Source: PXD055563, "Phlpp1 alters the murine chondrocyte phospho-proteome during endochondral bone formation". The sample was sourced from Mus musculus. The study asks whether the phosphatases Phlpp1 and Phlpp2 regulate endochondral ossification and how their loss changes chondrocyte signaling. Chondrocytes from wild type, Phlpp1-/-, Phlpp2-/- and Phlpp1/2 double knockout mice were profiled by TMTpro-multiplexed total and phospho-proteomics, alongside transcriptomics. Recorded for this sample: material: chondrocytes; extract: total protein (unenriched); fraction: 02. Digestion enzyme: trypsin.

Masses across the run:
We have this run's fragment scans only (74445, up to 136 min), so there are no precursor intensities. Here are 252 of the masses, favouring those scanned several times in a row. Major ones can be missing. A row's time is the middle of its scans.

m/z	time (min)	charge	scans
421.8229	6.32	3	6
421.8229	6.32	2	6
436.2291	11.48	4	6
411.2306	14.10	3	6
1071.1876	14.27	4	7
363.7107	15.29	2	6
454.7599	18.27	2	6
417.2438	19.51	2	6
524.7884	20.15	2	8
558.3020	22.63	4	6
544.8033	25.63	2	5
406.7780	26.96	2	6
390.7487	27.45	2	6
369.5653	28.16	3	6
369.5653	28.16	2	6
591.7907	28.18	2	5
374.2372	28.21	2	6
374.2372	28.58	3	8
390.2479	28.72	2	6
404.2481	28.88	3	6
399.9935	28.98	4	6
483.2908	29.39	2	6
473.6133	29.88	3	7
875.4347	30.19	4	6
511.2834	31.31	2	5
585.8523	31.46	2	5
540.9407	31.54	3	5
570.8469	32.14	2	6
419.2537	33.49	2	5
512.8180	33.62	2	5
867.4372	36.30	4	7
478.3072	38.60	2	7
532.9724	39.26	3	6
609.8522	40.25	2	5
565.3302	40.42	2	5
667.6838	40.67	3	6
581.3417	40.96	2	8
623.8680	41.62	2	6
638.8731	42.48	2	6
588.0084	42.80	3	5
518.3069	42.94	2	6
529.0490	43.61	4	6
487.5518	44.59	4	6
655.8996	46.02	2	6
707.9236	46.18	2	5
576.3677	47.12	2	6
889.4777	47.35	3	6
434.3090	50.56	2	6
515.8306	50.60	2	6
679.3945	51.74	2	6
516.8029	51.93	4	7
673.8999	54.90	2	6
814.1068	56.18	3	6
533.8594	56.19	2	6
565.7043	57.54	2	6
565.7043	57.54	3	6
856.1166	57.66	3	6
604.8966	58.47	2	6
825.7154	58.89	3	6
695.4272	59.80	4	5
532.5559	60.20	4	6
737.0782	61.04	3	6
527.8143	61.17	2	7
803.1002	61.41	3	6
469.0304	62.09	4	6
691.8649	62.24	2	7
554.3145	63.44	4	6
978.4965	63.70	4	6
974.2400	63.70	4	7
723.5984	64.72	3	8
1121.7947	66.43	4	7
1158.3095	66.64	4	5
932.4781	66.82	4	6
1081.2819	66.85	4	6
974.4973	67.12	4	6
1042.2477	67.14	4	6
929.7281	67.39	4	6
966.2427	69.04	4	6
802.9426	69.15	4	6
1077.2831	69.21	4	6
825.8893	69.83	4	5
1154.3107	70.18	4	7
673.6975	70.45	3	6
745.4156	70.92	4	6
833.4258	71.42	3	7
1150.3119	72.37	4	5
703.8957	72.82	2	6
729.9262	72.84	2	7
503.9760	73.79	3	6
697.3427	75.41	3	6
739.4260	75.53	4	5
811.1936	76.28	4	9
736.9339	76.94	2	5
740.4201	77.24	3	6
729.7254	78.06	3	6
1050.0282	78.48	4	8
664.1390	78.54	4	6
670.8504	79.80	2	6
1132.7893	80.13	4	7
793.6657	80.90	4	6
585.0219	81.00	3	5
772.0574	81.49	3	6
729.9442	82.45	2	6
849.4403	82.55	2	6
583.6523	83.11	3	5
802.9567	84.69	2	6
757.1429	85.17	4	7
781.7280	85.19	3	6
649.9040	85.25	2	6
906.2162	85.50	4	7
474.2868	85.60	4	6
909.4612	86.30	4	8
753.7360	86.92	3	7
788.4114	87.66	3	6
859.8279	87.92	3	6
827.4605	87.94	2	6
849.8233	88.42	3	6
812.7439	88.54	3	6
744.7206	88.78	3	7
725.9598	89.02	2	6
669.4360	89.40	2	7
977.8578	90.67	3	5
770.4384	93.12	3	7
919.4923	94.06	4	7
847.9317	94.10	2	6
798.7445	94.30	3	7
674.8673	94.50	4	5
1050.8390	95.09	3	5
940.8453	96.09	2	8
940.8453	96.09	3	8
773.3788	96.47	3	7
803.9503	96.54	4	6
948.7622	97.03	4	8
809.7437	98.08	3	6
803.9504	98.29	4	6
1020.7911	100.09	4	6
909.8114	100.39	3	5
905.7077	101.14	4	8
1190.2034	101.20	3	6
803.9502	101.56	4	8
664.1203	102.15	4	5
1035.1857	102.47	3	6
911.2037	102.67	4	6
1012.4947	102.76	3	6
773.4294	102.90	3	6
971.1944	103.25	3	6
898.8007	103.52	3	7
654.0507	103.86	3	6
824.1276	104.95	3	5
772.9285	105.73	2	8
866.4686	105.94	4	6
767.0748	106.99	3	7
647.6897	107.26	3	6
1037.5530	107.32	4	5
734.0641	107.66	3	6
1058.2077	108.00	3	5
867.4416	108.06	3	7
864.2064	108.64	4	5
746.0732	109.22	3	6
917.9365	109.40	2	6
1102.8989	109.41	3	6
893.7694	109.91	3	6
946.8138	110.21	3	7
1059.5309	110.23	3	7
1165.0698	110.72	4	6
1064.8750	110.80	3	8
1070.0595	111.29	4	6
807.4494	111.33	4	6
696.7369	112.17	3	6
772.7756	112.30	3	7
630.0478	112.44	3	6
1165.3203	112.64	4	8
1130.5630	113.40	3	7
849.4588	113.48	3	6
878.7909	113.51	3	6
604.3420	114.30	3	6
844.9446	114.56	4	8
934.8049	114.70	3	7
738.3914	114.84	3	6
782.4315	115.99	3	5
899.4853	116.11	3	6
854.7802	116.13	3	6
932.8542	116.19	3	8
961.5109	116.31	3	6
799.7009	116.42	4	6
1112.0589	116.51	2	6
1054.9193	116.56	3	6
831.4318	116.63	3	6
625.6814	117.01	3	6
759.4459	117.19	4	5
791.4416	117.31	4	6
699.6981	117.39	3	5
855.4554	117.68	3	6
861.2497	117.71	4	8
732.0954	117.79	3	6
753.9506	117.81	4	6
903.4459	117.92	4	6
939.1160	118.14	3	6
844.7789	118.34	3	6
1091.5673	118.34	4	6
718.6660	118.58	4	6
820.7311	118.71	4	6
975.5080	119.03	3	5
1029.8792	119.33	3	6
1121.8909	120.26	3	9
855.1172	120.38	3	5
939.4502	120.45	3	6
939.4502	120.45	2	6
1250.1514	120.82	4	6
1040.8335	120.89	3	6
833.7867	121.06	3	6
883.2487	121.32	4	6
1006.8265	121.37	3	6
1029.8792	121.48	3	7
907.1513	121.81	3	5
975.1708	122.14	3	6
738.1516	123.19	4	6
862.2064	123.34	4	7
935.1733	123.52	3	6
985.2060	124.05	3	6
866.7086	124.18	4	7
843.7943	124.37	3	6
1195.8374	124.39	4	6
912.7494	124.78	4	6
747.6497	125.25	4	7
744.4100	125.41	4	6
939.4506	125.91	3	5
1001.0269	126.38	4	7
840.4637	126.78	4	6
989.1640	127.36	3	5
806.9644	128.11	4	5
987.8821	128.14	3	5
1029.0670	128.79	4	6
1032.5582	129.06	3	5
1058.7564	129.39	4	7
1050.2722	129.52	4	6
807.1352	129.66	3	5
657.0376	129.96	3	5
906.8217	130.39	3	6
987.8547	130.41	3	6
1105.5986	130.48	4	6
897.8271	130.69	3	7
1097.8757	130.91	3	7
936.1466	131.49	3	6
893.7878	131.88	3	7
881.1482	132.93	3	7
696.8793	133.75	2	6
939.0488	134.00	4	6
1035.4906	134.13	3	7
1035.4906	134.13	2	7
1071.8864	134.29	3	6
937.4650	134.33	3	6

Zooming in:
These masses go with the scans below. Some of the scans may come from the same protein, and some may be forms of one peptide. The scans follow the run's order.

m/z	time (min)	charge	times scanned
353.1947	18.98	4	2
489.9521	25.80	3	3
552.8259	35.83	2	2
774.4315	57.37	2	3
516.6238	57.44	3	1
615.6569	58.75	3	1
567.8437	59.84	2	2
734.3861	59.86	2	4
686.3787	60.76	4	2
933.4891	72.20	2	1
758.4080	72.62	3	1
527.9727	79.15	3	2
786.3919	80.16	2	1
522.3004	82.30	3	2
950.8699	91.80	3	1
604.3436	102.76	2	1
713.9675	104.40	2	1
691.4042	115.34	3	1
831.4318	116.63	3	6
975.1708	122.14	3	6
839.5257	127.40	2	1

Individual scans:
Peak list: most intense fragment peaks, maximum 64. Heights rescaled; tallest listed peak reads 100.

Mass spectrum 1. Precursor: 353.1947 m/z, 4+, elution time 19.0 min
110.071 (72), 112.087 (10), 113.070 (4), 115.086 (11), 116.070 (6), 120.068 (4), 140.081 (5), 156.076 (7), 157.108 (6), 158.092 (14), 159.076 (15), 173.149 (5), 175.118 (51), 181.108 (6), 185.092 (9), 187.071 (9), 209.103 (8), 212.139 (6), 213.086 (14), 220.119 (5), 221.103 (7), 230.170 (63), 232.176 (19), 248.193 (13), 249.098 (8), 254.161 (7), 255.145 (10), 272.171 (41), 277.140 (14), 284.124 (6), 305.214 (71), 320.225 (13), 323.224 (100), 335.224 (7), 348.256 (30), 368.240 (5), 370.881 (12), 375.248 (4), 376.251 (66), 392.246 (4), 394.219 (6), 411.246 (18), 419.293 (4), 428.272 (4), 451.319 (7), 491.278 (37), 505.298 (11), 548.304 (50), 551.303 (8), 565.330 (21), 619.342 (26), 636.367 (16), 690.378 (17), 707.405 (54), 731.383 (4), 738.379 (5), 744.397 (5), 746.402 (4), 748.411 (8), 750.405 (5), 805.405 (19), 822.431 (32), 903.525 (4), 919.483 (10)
Hits:
  [TMTpro]-ADPDAAHRPR	99%
Protein: RNA demethylase ALKBH5 (Alkbh5, Q3TSG4)
Peaks accounted for: 175.118 is y1; 272.171 is y2; 428.272 is y3; 565.330 is y4; 636.367 is y5; 707.405 is y6; 822.431 is y7; 919.483 is y8; 376.251 is b1; 491.278 is b2; 157.108 is y1-H2O; 158.092 is y1-NH3; 254.161 is y2-H2O; 255.145 is y2-NH3; 411.246 is y3-NH3; 548.304 is y4-NH3; 619.342 is y5-NH3; 690.378 is y6-NH3; 805.405 is y7-NH3; 348.256 is a1; 159.076 is int. DA-CO; 181.108 is int. AH-CO; 185.092 is int. DP-CO; 187.071 is int. DA; 209.103 is int. AH; 213.086 is int. DP; 284.124 is int. PDA; 110.071 is imm H; 112.087 is imm R-NH3; 305.214 is cleaved tag

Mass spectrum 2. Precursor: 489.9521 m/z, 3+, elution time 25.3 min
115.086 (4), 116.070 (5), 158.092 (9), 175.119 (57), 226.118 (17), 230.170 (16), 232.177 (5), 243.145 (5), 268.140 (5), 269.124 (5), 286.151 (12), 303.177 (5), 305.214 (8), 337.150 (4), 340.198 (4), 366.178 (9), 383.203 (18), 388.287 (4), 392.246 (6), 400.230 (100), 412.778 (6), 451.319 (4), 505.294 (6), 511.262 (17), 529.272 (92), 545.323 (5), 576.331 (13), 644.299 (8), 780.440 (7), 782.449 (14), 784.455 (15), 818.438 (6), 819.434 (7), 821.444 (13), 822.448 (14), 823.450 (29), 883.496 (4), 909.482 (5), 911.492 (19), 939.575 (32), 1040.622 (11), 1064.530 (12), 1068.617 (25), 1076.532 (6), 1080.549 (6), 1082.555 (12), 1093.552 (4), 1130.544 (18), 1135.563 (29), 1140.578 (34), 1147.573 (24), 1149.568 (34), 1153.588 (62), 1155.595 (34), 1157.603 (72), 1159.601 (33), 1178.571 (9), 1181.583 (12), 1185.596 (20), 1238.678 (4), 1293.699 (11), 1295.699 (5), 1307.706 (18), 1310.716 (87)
Hits:
  [TMTpro]-SK[TMTpro]DEPQR	99%
Protein: CD9 antigen (Cd9, P40240)
Peaks accounted for: 175.119 is y1; 303.177 is y2; 400.230 is y3; 529.272 is y4; 644.299 is y5; 392.246 is b1; 412.778 is b2++; 939.575 is b3; 1068.617 is b4; 158.092 is y1-NH3; 286.151 is y2-NH3; 383.203 is y3-NH3; 511.262 is y4-H2O; 1040.622 is a4; 305.214 is cleaved tag

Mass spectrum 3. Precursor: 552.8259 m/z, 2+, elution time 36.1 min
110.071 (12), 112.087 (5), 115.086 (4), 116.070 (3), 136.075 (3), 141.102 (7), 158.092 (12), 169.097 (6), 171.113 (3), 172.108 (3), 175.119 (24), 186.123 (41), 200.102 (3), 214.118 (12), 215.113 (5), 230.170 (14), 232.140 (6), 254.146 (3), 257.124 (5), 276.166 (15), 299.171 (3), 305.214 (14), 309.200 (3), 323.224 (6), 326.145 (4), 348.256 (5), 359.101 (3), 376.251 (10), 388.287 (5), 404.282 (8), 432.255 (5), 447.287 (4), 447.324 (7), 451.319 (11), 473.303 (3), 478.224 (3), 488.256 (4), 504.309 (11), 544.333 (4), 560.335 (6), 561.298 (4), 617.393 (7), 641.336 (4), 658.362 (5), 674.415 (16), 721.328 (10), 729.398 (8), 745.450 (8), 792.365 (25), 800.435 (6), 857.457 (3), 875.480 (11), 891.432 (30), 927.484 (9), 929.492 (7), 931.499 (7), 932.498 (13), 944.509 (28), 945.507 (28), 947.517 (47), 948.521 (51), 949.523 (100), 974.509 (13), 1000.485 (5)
Hits:
  [TMTpro]-AAGLGAQGR	99%
Protein: Inositol 1,4,5-trisphosphate-gated calcium channel ITPR3 (Itpr3, P70227)
Peaks accounted for: 175.119 is y1; 232.140 is y2; 488.256 is y5; 658.362 is y7; 729.398 is y8; 376.251 is b1; 447.287 is b2; 504.309 is b3; 617.393 is b4; 674.415 is b5; 745.450 is b6; 158.092 is y1-NH3; 215.113 is y2-NH3; 641.336 is y7-NH3; 348.256 is a1; 112.087 is imm R-NH3; 305.214 is cleaved tag

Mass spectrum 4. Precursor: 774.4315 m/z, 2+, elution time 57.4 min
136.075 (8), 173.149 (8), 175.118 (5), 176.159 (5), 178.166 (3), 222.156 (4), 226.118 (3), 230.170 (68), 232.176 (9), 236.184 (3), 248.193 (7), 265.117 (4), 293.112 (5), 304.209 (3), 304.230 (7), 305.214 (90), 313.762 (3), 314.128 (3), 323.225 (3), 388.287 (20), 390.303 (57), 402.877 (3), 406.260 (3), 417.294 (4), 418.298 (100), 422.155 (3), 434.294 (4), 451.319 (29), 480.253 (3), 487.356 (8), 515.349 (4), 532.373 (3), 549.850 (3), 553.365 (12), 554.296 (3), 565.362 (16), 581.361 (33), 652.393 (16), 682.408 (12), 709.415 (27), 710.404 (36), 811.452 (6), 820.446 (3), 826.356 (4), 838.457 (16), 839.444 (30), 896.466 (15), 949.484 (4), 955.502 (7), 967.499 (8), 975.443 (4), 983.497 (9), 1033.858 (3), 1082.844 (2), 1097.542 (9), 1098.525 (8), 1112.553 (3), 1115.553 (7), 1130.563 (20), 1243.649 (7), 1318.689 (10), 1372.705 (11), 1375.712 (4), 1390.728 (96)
Hits:
  [TMTpro]-LYEEGSNK[TMTpro]	99%
Protein: Proteasome subunit alpha type-3 (Psma3, O70435)
Peaks accounted for: 451.319 is y1; 565.362 is y2; 652.393 is y3; 709.415 is y4; 838.457 is y5; 967.499 is y6; 1130.563 is y7; 418.298 is b1; 581.361 is b2; 710.404 is b3; 839.444 is b4; 896.466 is b5; 983.497 is b6; 1097.542 is b7; 434.294 is y1-NH3; 820.446 is y5-H2O; 949.484 is y6-H2O; 1112.553 is y7-H2O; 390.303 is a1; 553.365 is a2; 682.408 is a3; 811.452 is a4; 955.502 is a6; 265.117 is int. YE-CO; 293.112 is int. YE; 422.155 is int. YEE; 136.075 is imm Y; 305.214 is cleaved tag

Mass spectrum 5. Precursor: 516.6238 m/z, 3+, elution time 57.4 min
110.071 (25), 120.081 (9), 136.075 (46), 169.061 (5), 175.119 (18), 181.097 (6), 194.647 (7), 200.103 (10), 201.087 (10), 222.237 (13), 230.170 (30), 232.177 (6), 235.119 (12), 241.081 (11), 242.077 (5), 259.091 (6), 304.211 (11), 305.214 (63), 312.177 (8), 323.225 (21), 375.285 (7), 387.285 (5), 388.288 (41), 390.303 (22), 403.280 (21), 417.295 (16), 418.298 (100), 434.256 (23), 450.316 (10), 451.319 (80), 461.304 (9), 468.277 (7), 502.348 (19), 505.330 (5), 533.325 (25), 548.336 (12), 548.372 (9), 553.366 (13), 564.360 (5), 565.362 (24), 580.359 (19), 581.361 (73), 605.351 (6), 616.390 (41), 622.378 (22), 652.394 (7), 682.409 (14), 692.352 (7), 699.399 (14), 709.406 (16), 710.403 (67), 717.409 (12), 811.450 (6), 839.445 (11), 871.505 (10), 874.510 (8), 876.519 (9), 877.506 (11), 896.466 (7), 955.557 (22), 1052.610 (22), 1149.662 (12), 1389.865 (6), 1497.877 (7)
The same neutral mass as scan 4, at another charge and at about the same time. Shared peaks include that scan's b1, b2, b3, b4, b5, y1, y2 and y3.
Hits:
  [TMTpro]-LYEEGSNK[TMTpro]	99%
Protein: Proteasome subunit alpha type-3 (Psma3, O70435)
Peaks accounted for: 451.319 is y1; 565.362 is y2; 652.394 is y3; 418.298 is b1; 581.361 is b2; 710.403 is b3; 839.445 is b4; 896.466 is b5; 548.336 is y2-NH3; 390.303 is a1; 553.366 is a2; 682.409 is a3; 811.450 is a4; 241.081 is int. EE-H2O; 259.091 is int. EE; 136.075 is imm Y; 305.214 is cleaved tag

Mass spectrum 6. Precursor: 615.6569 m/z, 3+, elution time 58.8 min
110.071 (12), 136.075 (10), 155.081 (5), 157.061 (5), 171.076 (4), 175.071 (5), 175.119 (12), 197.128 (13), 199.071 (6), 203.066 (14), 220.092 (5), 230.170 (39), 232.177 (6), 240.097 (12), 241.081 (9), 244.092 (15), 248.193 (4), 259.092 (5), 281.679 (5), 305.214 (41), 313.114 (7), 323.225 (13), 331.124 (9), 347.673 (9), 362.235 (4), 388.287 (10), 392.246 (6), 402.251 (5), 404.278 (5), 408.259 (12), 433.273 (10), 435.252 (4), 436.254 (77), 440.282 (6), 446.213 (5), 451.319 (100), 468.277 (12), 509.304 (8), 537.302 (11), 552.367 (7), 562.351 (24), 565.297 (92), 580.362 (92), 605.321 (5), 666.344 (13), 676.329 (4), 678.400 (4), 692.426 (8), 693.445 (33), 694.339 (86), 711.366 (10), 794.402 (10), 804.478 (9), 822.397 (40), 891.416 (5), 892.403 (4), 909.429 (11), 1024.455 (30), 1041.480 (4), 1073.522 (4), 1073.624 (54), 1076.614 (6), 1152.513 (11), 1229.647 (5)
Hits:
  [TMTpro]-MEEQSDQLEK[TMTpro]	99%
Protein: Huntingtin-interacting protein 1-related protein (Hip1r, Q9JKY5)
Peaks accounted for: 451.319 is y1; 580.362 is y2; 693.445 is y3; 436.254 is b1; 565.297 is b2; 694.339 is b3; 822.397 is b4; 909.429 is b5; 1024.455 is b6; 1152.513 is b7; 562.351 is y2-H2O; 281.679 is y2-H2O++; 804.478 is y4-NH3; 402.251 is y4-H2O++; 676.329 is b3-H2O; 891.416 is b5-H2O; 892.403 is b5-NH3; 408.259 is a1; 537.302 is a2; 666.344 is a3; 794.402 is a4; 175.071 is int. SD-CO; 203.066 is int. SD; 241.081 is int. EE-H2O; 244.092 is int. DQ; 259.092 is int. EE; 313.114 is int. QSD-H2O; 331.124 is int. QSD; 305.214 is cleaved tag

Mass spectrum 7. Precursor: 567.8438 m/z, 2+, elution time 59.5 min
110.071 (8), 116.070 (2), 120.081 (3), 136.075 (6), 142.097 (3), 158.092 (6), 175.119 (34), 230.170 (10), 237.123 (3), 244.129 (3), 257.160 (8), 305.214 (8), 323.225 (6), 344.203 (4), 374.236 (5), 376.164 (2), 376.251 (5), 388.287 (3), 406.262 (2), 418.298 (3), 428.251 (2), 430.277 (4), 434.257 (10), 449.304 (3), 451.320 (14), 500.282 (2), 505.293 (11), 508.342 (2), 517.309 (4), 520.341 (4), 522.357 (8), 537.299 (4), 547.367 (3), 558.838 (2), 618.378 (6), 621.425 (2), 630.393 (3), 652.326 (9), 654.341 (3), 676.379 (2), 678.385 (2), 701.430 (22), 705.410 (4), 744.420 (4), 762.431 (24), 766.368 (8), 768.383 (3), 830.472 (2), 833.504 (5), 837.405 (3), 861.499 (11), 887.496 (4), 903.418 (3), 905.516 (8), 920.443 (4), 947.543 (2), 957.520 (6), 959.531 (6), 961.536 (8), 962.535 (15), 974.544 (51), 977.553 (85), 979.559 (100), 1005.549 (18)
Hits:
  [TMTpro]-EALSGVVR	99%
Protein: Huntingtin-interacting protein 1-related protein (Hip1r, Q9JKY5)
Peaks accounted for: 175.119 is y1; 430.277 is y4; 517.309 is y5; 630.393 is y6; 701.430 is y7; 434.257 is b1; 505.293 is b2; 618.378 is b3; 705.410 is b4; 762.431 is b5; 861.499 is b6; 158.092 is y1-NH3; 257.160 is y2-NH3; 500.282 is y5-NH3; 744.420 is b5-H2O; 406.262 is a1; 833.504 is a6; 558.838 is prec-H2O++; 244.129 is int. SGV; 305.214 is cleaved tag

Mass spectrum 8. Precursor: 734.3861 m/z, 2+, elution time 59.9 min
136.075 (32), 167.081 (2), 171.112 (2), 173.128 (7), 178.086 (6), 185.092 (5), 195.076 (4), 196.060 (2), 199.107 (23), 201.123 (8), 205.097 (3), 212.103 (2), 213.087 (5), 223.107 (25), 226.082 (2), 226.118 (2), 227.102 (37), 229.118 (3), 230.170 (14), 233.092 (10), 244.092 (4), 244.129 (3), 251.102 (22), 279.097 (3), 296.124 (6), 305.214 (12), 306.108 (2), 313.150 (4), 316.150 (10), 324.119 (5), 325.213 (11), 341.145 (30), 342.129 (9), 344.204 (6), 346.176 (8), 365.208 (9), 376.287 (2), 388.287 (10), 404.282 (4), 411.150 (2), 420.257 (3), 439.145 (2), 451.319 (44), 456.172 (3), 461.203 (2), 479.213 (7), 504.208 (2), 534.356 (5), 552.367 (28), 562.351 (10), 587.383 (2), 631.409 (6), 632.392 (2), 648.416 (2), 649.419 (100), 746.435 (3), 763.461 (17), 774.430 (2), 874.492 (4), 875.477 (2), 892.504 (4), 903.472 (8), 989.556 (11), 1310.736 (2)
Hits:
  YSLDPENPTK[TMTpro]	99%
Protein: Large ribosomal subunit protein uL22 (Rpl17, Q9CPR4)
Peaks accounted for: 451.319 is y1; 552.367 is y2; 649.419 is y3; 763.461 is y4; 892.504 is y5; 989.556 is y6; 251.102 is b2; 479.213 is b4; 534.356 is y2-H2O; 631.409 is y3-H2O; 632.392 is y3-NH3; 746.435 is y4-NH3; 874.492 is y5-H2O; 875.477 is y5-NH3; 233.092 is b2-H2O; 346.176 is b3-H2O; 461.203 is b4-H2O; 223.107 is a2; 171.112 is int. PT-CO; 173.128 is int. SL-CO; 185.092 is int. DP-CO; 199.107 is int. PT; 201.123 is int. SL; 212.103 is int. NP; 213.087 is int. DP; 226.082 is int. EN-H2O; 227.102 is int. PE; 229.118 is int. LD; 244.092 is int. EN; 313.150 is int. NPT; 316.150 is int. SLD; 324.119 is int. DPE-H2O; 341.145 is int. PEN; 342.129 is int. DPE; 456.172 is int. DPEN; 136.075 is imm Y; 305.214 is cleaved tag

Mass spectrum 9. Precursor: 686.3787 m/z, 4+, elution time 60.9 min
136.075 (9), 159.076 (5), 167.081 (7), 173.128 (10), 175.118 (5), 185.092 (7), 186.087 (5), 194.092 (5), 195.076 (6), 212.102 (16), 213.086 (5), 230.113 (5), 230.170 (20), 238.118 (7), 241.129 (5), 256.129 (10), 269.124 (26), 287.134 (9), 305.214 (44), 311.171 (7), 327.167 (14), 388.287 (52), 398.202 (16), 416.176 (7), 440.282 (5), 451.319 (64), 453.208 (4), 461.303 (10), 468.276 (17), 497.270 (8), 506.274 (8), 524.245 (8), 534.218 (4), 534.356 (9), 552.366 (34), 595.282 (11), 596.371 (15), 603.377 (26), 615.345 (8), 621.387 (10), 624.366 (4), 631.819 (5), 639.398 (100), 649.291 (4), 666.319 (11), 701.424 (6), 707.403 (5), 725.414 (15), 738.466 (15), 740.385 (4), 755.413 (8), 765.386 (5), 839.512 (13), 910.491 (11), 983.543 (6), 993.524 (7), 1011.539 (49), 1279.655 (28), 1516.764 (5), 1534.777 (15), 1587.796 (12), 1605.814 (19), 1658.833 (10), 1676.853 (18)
Hits:
  TGQEYK[TMTpro]PGNPSAAAVQTVSTK[TMTpro]	99%
Protein: Bifunctional glutamate/proline--tRNA ligase (Eprs1, Q8CGC7)
Peaks accounted for: 451.319 is y1; 552.366 is y2; 639.398 is y3; 738.466 is y4; 839.512 is y5; 159.076 is b2; 287.134 is b3; 416.176 is b4; 1011.539 is b6; 506.274 is b6++; 1279.655 is b9; 1534.777 is b12; 1605.814 is b13; 1676.853 is b14; 534.356 is y2-H2O; 621.387 is y3-H2O; 269.124 is b3-H2O; 993.524 is b6-H2O; 497.270 is b6-H2O++; 631.819 is b9-NH3++; 1516.764 is b12-H2O; 1587.796 is b13-H2O; 1658.833 is b14-H2O; 983.543 is a6; 167.081 is int. PS-H2O; 185.092 is int. PS; 186.087 is int. GQ; 212.102 is int. NP; 230.113 is int. QT; 238.118 is int. PSA-H2O; 256.129 is int. PSA; 327.167 is int. PSAA; 398.202 is int. PSAAA; 453.208 is int. PGNPS; 524.245 is int. PGNPSA; 596.371 is int. YK[TMTpro]; 701.424 is int. K[TMTpro]PGN; 707.403 is int. EYK[TMTpro]-H2O; 725.414 is int. EYK[TMTpro]; 136.075 is imm Y; 305.214 is cleaved tag

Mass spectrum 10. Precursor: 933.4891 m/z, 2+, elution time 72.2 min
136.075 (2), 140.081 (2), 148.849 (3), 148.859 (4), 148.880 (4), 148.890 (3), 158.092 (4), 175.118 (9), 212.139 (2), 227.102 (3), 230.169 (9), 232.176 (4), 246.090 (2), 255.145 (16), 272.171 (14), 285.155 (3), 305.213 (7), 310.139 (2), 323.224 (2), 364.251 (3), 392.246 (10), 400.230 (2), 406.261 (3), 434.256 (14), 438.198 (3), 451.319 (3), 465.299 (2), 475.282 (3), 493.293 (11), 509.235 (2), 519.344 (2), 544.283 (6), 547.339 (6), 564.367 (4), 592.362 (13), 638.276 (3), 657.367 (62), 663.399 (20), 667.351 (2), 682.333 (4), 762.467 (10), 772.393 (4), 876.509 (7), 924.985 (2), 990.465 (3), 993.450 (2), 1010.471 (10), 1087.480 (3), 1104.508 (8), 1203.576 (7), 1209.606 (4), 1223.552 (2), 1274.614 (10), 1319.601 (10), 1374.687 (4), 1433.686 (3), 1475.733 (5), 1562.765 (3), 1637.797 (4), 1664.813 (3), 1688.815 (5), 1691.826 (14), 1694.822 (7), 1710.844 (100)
Hits:
  [TMTpro]-STVAVNMSDLGSQPR	99%
Protein: Inositol 1,4,5-trisphosphate-gated calcium channel ITPR3 (Itpr3, P70227)
Peaks accounted for: 175.118 is y1; 272.171 is y2; 400.230 is y3; 544.283 is y5; 657.367 is y6; 772.393 is y7; 990.465 is y9; 1104.508 is y10; 1203.576 is y11; 1274.614 is y12; 392.246 is b1; 493.293 is b2; 592.362 is b3; 663.399 is b4; 762.467 is b5; 876.509 is b6; 1209.606 is b9; 158.092 is y1-NH3; 255.145 is y2-NH3; 1087.480 is y10-NH3; 475.282 is b2-H2O; 364.251 is a1; 465.299 is a2; 564.367 is a3; 246.090 is int. NM; 285.155 is int. AVN; 305.213 is cleaved tag

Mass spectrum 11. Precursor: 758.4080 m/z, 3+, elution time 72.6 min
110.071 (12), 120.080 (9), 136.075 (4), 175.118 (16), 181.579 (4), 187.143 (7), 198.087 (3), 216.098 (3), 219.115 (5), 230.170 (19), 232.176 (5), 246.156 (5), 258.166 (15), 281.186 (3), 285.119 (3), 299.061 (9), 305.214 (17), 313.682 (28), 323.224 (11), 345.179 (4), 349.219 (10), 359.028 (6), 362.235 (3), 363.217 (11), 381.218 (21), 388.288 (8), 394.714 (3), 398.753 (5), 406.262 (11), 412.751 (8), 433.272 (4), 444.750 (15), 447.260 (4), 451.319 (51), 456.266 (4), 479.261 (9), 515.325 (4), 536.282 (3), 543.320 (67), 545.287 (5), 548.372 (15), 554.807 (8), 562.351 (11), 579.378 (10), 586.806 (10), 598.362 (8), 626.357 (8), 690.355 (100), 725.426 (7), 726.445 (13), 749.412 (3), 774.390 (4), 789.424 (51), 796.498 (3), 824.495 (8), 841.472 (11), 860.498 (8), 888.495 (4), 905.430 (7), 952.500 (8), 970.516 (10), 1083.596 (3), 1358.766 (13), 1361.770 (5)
Hits:
  [TMTpro]-THM[Oxidation]VVSNTLEDFQK[TMTpro]	99%
Protein: Bifunctional glutamate/proline--tRNA ligase (Eprs1, Q8CGC7)
Peaks accounted for: 451.319 is y1; 579.378 is y2; 726.445 is y3; 841.472 is y4; 970.516 is y5; 1083.596 is y6; 406.262 is b1; 543.320 is b2; 690.355 is b3; 789.424 is b4; 888.495 is b5; 444.750 is b5++; 545.287 is b7++; 774.390 is b11++; 562.351 is y2-NH3; 952.500 is y5-H2O; 626.357 is b3-CH4SO; 725.426 is b4-CH4SO; 824.495 is b5-CH4SO; 479.261 is b6-H2O++; 536.282 is b7-H2O++; 586.806 is b8-H2O++; 515.325 is a2; 860.498 is a5; 198.087 is int. NT-H2O; 216.098 is int. NT; 110.071 is imm H; 120.080 is imm F; 305.214 is cleaved tag

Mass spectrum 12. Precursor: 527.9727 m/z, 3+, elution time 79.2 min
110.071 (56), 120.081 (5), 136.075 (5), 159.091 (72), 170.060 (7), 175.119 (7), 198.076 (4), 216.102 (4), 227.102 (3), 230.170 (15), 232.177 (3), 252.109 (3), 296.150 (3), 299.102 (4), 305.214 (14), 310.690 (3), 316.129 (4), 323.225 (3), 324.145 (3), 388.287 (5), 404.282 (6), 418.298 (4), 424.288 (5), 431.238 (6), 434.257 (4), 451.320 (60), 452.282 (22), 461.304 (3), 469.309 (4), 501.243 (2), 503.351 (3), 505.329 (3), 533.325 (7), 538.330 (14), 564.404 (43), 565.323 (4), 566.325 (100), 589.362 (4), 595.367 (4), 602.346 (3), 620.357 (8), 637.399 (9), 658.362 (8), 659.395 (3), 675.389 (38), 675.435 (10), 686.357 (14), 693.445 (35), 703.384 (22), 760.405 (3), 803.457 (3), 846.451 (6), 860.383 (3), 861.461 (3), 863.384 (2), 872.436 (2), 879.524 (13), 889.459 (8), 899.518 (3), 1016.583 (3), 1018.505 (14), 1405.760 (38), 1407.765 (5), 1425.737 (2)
Hits:
  [TMTpro]-FNHWELK[TMTpro]	99%
Protein: Bifunctional glutamate/proline--tRNA ligase (Eprs1, Q8CGC7)
Peaks accounted for: 451.320 is y1; 564.404 is y2; 693.445 is y3; 879.524 is y4; 1016.583 is y5; 452.282 is b1; 566.325 is b2; 703.384 is b3; 889.459 is b4; 1018.505 is b5; 675.435 is y3-H2O; 686.357 is b3-NH3; 872.436 is b4-NH3; 501.243 is b5-NH3++; 424.288 is a1; 538.330 is a2; 675.389 is a3; 252.109 is int. NH; 296.150 is int. HW-CO; 316.129 is int. WE; 324.145 is int. HW; 110.071 is imm H; 120.081 is imm F; 159.091 is imm W; 305.214 is cleaved tag

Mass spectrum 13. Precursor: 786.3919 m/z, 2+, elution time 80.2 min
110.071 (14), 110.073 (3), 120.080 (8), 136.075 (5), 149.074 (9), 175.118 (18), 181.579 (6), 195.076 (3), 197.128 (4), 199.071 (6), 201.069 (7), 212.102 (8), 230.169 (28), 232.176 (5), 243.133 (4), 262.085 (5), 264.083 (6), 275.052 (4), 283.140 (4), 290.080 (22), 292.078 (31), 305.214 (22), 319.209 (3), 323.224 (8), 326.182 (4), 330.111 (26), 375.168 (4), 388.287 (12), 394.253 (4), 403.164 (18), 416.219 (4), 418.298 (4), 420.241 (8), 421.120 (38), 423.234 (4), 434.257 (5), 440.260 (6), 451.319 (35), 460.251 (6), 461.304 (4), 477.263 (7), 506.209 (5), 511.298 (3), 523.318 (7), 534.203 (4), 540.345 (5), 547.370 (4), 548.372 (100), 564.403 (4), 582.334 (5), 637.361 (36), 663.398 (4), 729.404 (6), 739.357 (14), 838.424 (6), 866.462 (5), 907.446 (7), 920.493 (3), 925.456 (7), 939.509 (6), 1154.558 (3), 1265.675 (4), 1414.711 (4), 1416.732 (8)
Hits:
  MC[Carbamidomethyl]EIVFEDPK[TMTpro]	99%
Protein: Bifunctional glutamate/proline--tRNA ligase (Eprs1, Q8CGC7)
Peaks accounted for: 451.319 is y1; 548.372 is y2; 663.398 is y3; 939.509 is y5; 292.078 is b2; 421.120 is b3; 534.203 is b4; 264.083 is a2; 506.209 is a4; 403.164 is int. C[Carbamidomethyl]EI; 120.080 is imm F; 305.214 is cleaved tag

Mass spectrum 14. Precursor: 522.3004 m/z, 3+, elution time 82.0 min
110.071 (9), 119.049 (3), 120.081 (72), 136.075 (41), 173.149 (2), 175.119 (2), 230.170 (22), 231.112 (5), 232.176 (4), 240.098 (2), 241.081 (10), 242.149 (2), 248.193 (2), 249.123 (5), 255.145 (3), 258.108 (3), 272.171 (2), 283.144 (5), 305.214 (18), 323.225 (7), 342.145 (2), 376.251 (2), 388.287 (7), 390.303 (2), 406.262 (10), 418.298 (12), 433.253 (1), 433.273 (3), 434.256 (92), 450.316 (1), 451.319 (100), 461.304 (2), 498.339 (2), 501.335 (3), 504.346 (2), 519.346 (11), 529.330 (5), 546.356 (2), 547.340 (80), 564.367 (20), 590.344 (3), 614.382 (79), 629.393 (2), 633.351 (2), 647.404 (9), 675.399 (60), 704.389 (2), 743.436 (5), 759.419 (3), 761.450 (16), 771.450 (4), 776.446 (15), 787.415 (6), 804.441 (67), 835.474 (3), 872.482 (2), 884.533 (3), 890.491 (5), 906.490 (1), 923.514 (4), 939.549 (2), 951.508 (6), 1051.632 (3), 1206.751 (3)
Hits:
  [TMTpro]-ELQEFYK[TMTpro]	99%
Protein: CD9 antigen (Cd9, P40240)
Peaks accounted for: 451.319 is y1; 614.382 is y2; 761.450 is y3; 890.491 is y4; 434.256 is b1; 547.340 is b2; 675.399 is b3; 804.441 is b4; 951.508 is b5; 743.436 is y3-H2O; 872.482 is y4-H2O; 529.330 is b2-H2O; 787.415 is b4-NH3; 406.262 is a1; 519.346 is a2; 647.404 is a3; 776.446 is a4; 923.514 is a5; 240.098 is int. QE-H2O; 242.149 is int. LQ; 258.108 is int. QE; 120.081 is imm F; 136.075 is imm Y; 305.214 is cleaved tag

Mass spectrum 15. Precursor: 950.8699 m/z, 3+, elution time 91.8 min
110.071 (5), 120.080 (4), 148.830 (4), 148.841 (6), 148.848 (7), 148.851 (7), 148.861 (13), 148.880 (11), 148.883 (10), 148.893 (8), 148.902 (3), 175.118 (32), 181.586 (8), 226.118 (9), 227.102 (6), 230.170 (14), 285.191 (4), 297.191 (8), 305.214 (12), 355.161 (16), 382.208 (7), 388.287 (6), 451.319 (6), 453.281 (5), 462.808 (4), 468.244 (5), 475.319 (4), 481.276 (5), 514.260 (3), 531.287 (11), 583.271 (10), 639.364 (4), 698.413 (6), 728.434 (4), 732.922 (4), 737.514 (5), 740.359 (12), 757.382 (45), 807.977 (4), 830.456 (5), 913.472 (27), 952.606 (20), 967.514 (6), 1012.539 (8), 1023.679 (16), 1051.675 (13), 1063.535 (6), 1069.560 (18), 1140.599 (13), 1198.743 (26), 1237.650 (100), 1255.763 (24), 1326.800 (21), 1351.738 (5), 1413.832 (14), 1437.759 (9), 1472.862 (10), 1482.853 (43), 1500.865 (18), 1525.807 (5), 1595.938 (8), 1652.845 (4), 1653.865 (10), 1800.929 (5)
Hits:
  [TMTpro]-K[TMTpro]QSVFGASSLPAGVGVPEQLDR	99%
Protein: Inositol 1,4,5-trisphosphate-gated calcium channel ITPR3 (Itpr3, P70227)
Peaks accounted for: 175.118 is y1; 531.287 is y4; 757.382 is y6; 913.472 is y8; 1012.539 is y9; 1069.560 is y10; 1140.599 is y11; 1237.650 is y12; 1437.759 is y14; 1652.845 is y17; 737.514 is b1; 952.606 is b3; 1051.675 is b4; 1198.743 is b5; 1255.763 is b6; 1326.800 is b7; 1413.832 is b8; 1500.865 is b9; 514.260 is y4-NH3; 740.359 is y6-NH3; 698.413 is b8-H2O++; 1482.853 is b9-H2O; 1595.938 is b10-H2O; 1023.679 is a4; 1472.862 is a9; 226.118 is int. PAG; 227.102 is int. PE; 355.161 is int. PEQ; 382.208 is int. PAGVG; 468.244 is int. PEQL; 481.276 is int. PAGVGV; 583.271 is int. PEQLD; 120.080 is imm F; 305.214 is cleaved tag

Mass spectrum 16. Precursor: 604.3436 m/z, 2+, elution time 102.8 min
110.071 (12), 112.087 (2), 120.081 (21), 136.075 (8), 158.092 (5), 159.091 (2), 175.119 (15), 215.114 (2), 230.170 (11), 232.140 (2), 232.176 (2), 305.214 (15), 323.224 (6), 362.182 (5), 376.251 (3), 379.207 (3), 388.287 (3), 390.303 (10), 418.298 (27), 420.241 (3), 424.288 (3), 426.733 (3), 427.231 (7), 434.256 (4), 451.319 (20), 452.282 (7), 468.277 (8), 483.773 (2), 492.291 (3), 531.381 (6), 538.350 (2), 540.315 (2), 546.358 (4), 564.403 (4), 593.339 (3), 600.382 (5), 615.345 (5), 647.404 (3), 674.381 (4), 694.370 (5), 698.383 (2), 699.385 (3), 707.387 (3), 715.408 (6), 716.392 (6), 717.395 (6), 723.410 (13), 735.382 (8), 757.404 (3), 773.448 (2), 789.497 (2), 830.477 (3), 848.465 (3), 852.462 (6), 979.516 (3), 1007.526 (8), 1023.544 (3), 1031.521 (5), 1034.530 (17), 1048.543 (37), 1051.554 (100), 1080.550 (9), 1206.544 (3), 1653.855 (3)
Hits:
  [TMTpro]-FYTLFGR	99%
Protein: Bifunctional glutamate/proline--tRNA ligase (Eprs1, Q8CGC7)
Peaks accounted for: 175.119 is y1; 232.140 is y2; 379.207 is y3; 492.291 is y4; 593.339 is y5; 452.282 is b1; 615.345 is b2; 716.392 is b3; 158.092 is y1-NH3; 215.114 is y2-NH3; 362.182 is y3-NH3; 698.383 is b3-H2O; 424.288 is a1; 112.087 is imm R-NH3; 120.081 is imm F; 136.075 is imm Y; 305.214 is cleaved tag

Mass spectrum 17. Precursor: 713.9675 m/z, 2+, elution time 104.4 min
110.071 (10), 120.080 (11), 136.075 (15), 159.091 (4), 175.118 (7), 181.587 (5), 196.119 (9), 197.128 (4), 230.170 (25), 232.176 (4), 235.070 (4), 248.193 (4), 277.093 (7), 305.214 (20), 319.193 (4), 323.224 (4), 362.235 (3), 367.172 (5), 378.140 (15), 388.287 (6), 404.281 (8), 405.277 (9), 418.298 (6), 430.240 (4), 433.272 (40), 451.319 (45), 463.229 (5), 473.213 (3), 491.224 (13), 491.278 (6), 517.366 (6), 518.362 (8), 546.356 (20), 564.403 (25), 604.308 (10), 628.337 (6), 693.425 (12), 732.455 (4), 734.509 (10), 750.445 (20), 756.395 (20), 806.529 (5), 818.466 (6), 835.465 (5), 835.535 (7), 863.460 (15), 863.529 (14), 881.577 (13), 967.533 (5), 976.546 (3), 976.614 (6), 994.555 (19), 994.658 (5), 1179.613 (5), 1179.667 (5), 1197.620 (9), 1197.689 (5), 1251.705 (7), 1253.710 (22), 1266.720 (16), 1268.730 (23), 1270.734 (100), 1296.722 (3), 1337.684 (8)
Hits:
  [TMTpro]-QIFGILK[TMTpro]	99%
Protein: Inositol 1,4,5-trisphosphate-gated calcium channel ITPR3 (Itpr3, P70227)
Peaks accounted for: 451.319 is y1; 564.403 is y2; 734.509 is y4; 881.577 is y5; 994.658 is y6; 433.272 is b1; 546.356 is b2; 693.425 is b3; 750.445 is b4; 863.529 is b5; 976.614 is b6; 405.277 is a1; 518.362 is a2; 835.535 is a5; 120.080 is imm F; 305.214 is cleaved tag

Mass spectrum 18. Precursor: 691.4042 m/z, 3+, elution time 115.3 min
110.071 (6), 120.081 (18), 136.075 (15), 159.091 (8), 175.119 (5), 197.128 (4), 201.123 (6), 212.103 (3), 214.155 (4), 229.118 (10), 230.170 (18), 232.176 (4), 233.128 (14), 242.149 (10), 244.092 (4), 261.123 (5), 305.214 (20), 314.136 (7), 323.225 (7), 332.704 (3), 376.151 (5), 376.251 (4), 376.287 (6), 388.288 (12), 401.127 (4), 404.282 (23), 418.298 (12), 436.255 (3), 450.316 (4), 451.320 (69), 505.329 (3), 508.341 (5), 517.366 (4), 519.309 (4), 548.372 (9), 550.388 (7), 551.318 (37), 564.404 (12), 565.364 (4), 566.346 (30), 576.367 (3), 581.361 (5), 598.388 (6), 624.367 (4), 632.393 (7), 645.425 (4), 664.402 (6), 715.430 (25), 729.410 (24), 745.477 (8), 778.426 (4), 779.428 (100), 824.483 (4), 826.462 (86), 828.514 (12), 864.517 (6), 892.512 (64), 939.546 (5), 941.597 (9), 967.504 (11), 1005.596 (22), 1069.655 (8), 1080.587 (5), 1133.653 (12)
Hits:
  [TMTpro]-VM[Oxidation]LDLLQIPYDK[TMTpro]	99%
Protein: Inositol 1,4,5-trisphosphate-gated calcium channel ITPR3 (Itpr3, P70227)
Peaks accounted for: 451.320 is y1; 566.346 is y2; 729.410 is y3; 826.462 is y4; 939.546 is y5; 404.282 is b1; 551.318 is b2; 664.402 is b3; 779.428 is b4; 892.512 is b5; 1005.596 is b6; 1133.653 is b7; 715.430 is b4-CH4SO; 828.514 is b5-CH4SO; 941.597 is b6-CH4SO; 1069.655 is b7-CH4SO; 376.287 is a1; 864.517 is a5; 201.123 is int. LD-CO; 214.155 is int. LQ-CO; 229.118 is int. LD; 233.128 is int. PY-CO; 242.149 is int. LQ; 261.123 is int. PY; 376.151 is int. M[Oxidation]LD; 136.075 is imm Y; 305.214 is cleaved tag

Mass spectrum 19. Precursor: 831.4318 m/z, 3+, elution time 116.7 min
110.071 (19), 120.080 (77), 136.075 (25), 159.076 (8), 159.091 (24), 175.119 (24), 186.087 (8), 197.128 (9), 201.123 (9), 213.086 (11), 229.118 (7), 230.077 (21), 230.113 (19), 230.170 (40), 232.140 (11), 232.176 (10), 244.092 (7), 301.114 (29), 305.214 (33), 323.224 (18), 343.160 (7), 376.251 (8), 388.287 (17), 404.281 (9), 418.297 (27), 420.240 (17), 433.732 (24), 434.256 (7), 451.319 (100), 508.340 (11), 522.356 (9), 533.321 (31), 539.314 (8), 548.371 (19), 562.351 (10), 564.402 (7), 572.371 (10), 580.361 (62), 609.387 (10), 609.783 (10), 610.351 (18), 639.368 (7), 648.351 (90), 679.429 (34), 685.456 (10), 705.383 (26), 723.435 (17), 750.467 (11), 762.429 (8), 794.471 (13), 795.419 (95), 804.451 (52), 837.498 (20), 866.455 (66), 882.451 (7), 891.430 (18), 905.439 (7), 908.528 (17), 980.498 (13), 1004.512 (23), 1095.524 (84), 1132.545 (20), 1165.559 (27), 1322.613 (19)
Hits:
  [TMTpro]-DLDFANDASSMLASAVEK[TMTpro]	99%
Protein: Inositol 1,4,5-trisphosphate-gated calcium channel ITPR3 (Itpr3, P70227)
Peaks accounted for: 451.319 is y1; 580.361 is y2; 679.429 is y3; 750.467 is y4; 837.498 is y5; 908.528 is y6; 420.240 is b1; 533.321 is b2; 648.351 is b3; 795.419 is b4; 866.455 is b5; 980.498 is b6; 1095.524 is b7; 562.351 is y2-H2O; 1322.613 is b10-H2O; 159.076 is int. AS; 186.087 is int. AN; 201.123 is int. LD-CO; 229.118 is int. LD; 230.077 is int. ND; 230.113 is int. ASA; 301.114 is int. AND; 120.080 is imm F; 305.214 is cleaved tag

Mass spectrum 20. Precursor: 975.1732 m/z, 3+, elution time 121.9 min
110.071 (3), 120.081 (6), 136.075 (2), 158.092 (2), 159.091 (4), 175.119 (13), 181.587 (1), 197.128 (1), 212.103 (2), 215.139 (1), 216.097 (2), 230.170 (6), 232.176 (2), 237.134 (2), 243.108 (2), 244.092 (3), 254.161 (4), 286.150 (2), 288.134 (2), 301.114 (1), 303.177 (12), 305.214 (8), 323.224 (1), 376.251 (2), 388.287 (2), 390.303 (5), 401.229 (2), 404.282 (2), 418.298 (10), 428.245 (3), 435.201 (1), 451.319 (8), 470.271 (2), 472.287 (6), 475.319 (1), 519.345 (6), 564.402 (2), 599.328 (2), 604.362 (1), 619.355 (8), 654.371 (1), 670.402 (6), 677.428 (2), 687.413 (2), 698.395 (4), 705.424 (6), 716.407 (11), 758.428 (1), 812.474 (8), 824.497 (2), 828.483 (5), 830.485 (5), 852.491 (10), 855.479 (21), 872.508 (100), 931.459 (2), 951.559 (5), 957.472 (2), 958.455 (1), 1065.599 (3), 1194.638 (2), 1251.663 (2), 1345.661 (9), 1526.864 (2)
Hits:
  [TMTpro]-LTWFVNEGLVDGWDDPRFPTVR	99%
Protein: Bifunctional glutamate/proline--tRNA ligase (Eprs1, Q8CGC7)
Peaks accounted for: 175.119 is y1; 472.287 is y4; 619.355 is y5; 872.508 is y7; 1345.661 is y11; 418.298 is b1; 519.345 is b2; 705.424 is b3; 852.491 is b4; 951.559 is b5; 1065.599 is b6; 1194.638 is b7; 1251.663 is b8; 158.092 is y1-NH3; 758.428 is y6-NH3; 855.479 is y7-NH3; 428.245 is y7-NH3++; 687.413 is b3-H2O; 390.303 is a1; 677.428 is a3; 824.497 is a4; 216.097 is int. NE-CO; 244.092 is int. NE; 254.161 is int. PR; 288.134 is int. TW; 301.114 is int. NEG; 401.229 is int. PRF; 435.201 is int. TWF; 599.328 is int. PRFPT; 698.395 is int. PRFPTV; 120.081 is imm F; 159.091 is imm W; 305.214 is cleaved tag

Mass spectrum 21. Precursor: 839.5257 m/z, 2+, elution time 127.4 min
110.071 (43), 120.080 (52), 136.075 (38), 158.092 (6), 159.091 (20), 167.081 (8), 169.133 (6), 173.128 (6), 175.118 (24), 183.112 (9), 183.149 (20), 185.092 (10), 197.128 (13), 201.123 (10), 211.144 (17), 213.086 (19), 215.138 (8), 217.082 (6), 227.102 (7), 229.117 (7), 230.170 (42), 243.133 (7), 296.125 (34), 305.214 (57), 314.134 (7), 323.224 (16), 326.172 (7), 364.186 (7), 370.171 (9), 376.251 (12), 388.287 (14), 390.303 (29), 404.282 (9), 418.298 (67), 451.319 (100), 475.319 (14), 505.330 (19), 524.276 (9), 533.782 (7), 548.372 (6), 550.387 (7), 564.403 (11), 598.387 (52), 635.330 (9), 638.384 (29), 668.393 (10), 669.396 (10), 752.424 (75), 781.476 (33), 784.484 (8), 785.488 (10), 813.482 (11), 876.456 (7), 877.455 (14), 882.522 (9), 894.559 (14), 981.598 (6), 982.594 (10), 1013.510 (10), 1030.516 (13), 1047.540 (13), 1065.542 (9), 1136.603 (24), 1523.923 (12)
Hits:
  [TMTpro]-ISYLLSVFK[TMTpro]	99%
Protein: Inositol 1,4,5-trisphosphate-gated calcium channel ITPR3 (Itpr3, P70227)
Peaks accounted for: 451.319 is y1; 598.387 is y2; 784.484 is y4; 418.298 is b1; 505.330 is b2; 668.393 is b3; 781.476 is b4; 894.559 is b5; 981.598 is b6; 390.303 is a1; 364.186 is int. SYL; 120.080 is imm F; 136.075 is imm Y; 305.214 is cleaved tag

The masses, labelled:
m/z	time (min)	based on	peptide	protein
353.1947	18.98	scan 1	[TMTpro]-ADPDAAHRPR	Alkbh5
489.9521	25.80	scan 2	[TMTpro]-SK[TMTpro]DEPQR	Cd9
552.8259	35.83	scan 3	[TMTpro]-AAGLGAQGR	Itpr3
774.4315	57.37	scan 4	[TMTpro]-LYEEGSNK[TMTpro]	Psma3
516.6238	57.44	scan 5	[TMTpro]-LYEEGSNK[TMTpro]	Psma3
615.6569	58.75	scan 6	[TMTpro]-MEEQSDQLEK[TMTpro]	Hip1r
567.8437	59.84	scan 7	[TMTpro]-EALSGVVR	Hip1r
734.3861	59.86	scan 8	YSLDPENPTK[TMTpro]	Rpl17
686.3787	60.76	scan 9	TGQEYK[TMTpro]PGNPSAAAVQTVSTK[TMTpro]	Eprs1
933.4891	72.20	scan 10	[TMTpro]-STVAVNMSDLGSQPR	Itpr3
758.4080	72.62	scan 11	[TMTpro]-THM[Oxidation]VVSNTLEDFQK[TMTpro]	Eprs1
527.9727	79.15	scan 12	[TMTpro]-FNHWELK[TMTpro]	Eprs1
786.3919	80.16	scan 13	MC[Carbamidomethyl]EIVFEDPK[TMTpro]	Eprs1
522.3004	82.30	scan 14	[TMTpro]-ELQEFYK[TMTpro]	Cd9
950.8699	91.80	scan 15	[TMTpro]-K[TMTpro]QSVFGASSLPAGVGVPEQLDR	Itpr3
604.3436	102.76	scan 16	[TMTpro]-FYTLFGR	Eprs1
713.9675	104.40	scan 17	[TMTpro]-QIFGILK[TMTpro]	Itpr3
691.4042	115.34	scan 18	[TMTpro]-VM[Oxidation]LDLLQIPYDK[TMTpro]	Itpr3
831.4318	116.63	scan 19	[TMTpro]-DLDFANDASSMLASAVEK[TMTpro]	Itpr3
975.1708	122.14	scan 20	[TMTpro]-LTWFVNEGLVDGWDDPRFPTVR	Eprs1
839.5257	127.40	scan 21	[TMTpro]-ISYLLSVFK[TMTpro]	Itpr3

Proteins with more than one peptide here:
- Scans 2 and 14: 2 peptides of CD9 antigen (Cd9, P40240). These scans cover residues 118-124 and 132-138 of its 226 residues.
- Scans 3, 10, 15, 17, 18, 19 and 21: 7 peptides of Inositol 1,4,5-trisphosphate-gated calcium channel ITPR3 (Itpr3, P70227). These scans cover residues 332-340, 441-458, 517-523, 932-953, 987-995, 1205-1216 and 1802-1816 of its 2670 residues.
- Scans 6 and 7: 2 peptides of Huntingtin-interacting protein 1-related protein (Hip1r, Q9JKY5). These scans cover residues 507-516 and 557-564 of its 1068 residues.
- Scans 9, 11, 12, 13, 16 and 20: 6 peptides of Bifunctional glutamate/proline--tRNA ligase (Eprs1, Q8CGC7). These scans cover residues 438-459, 795-815, 1251-1260, 1355-1361, 1422-1435 and 1504-1510 of its 1512 residues.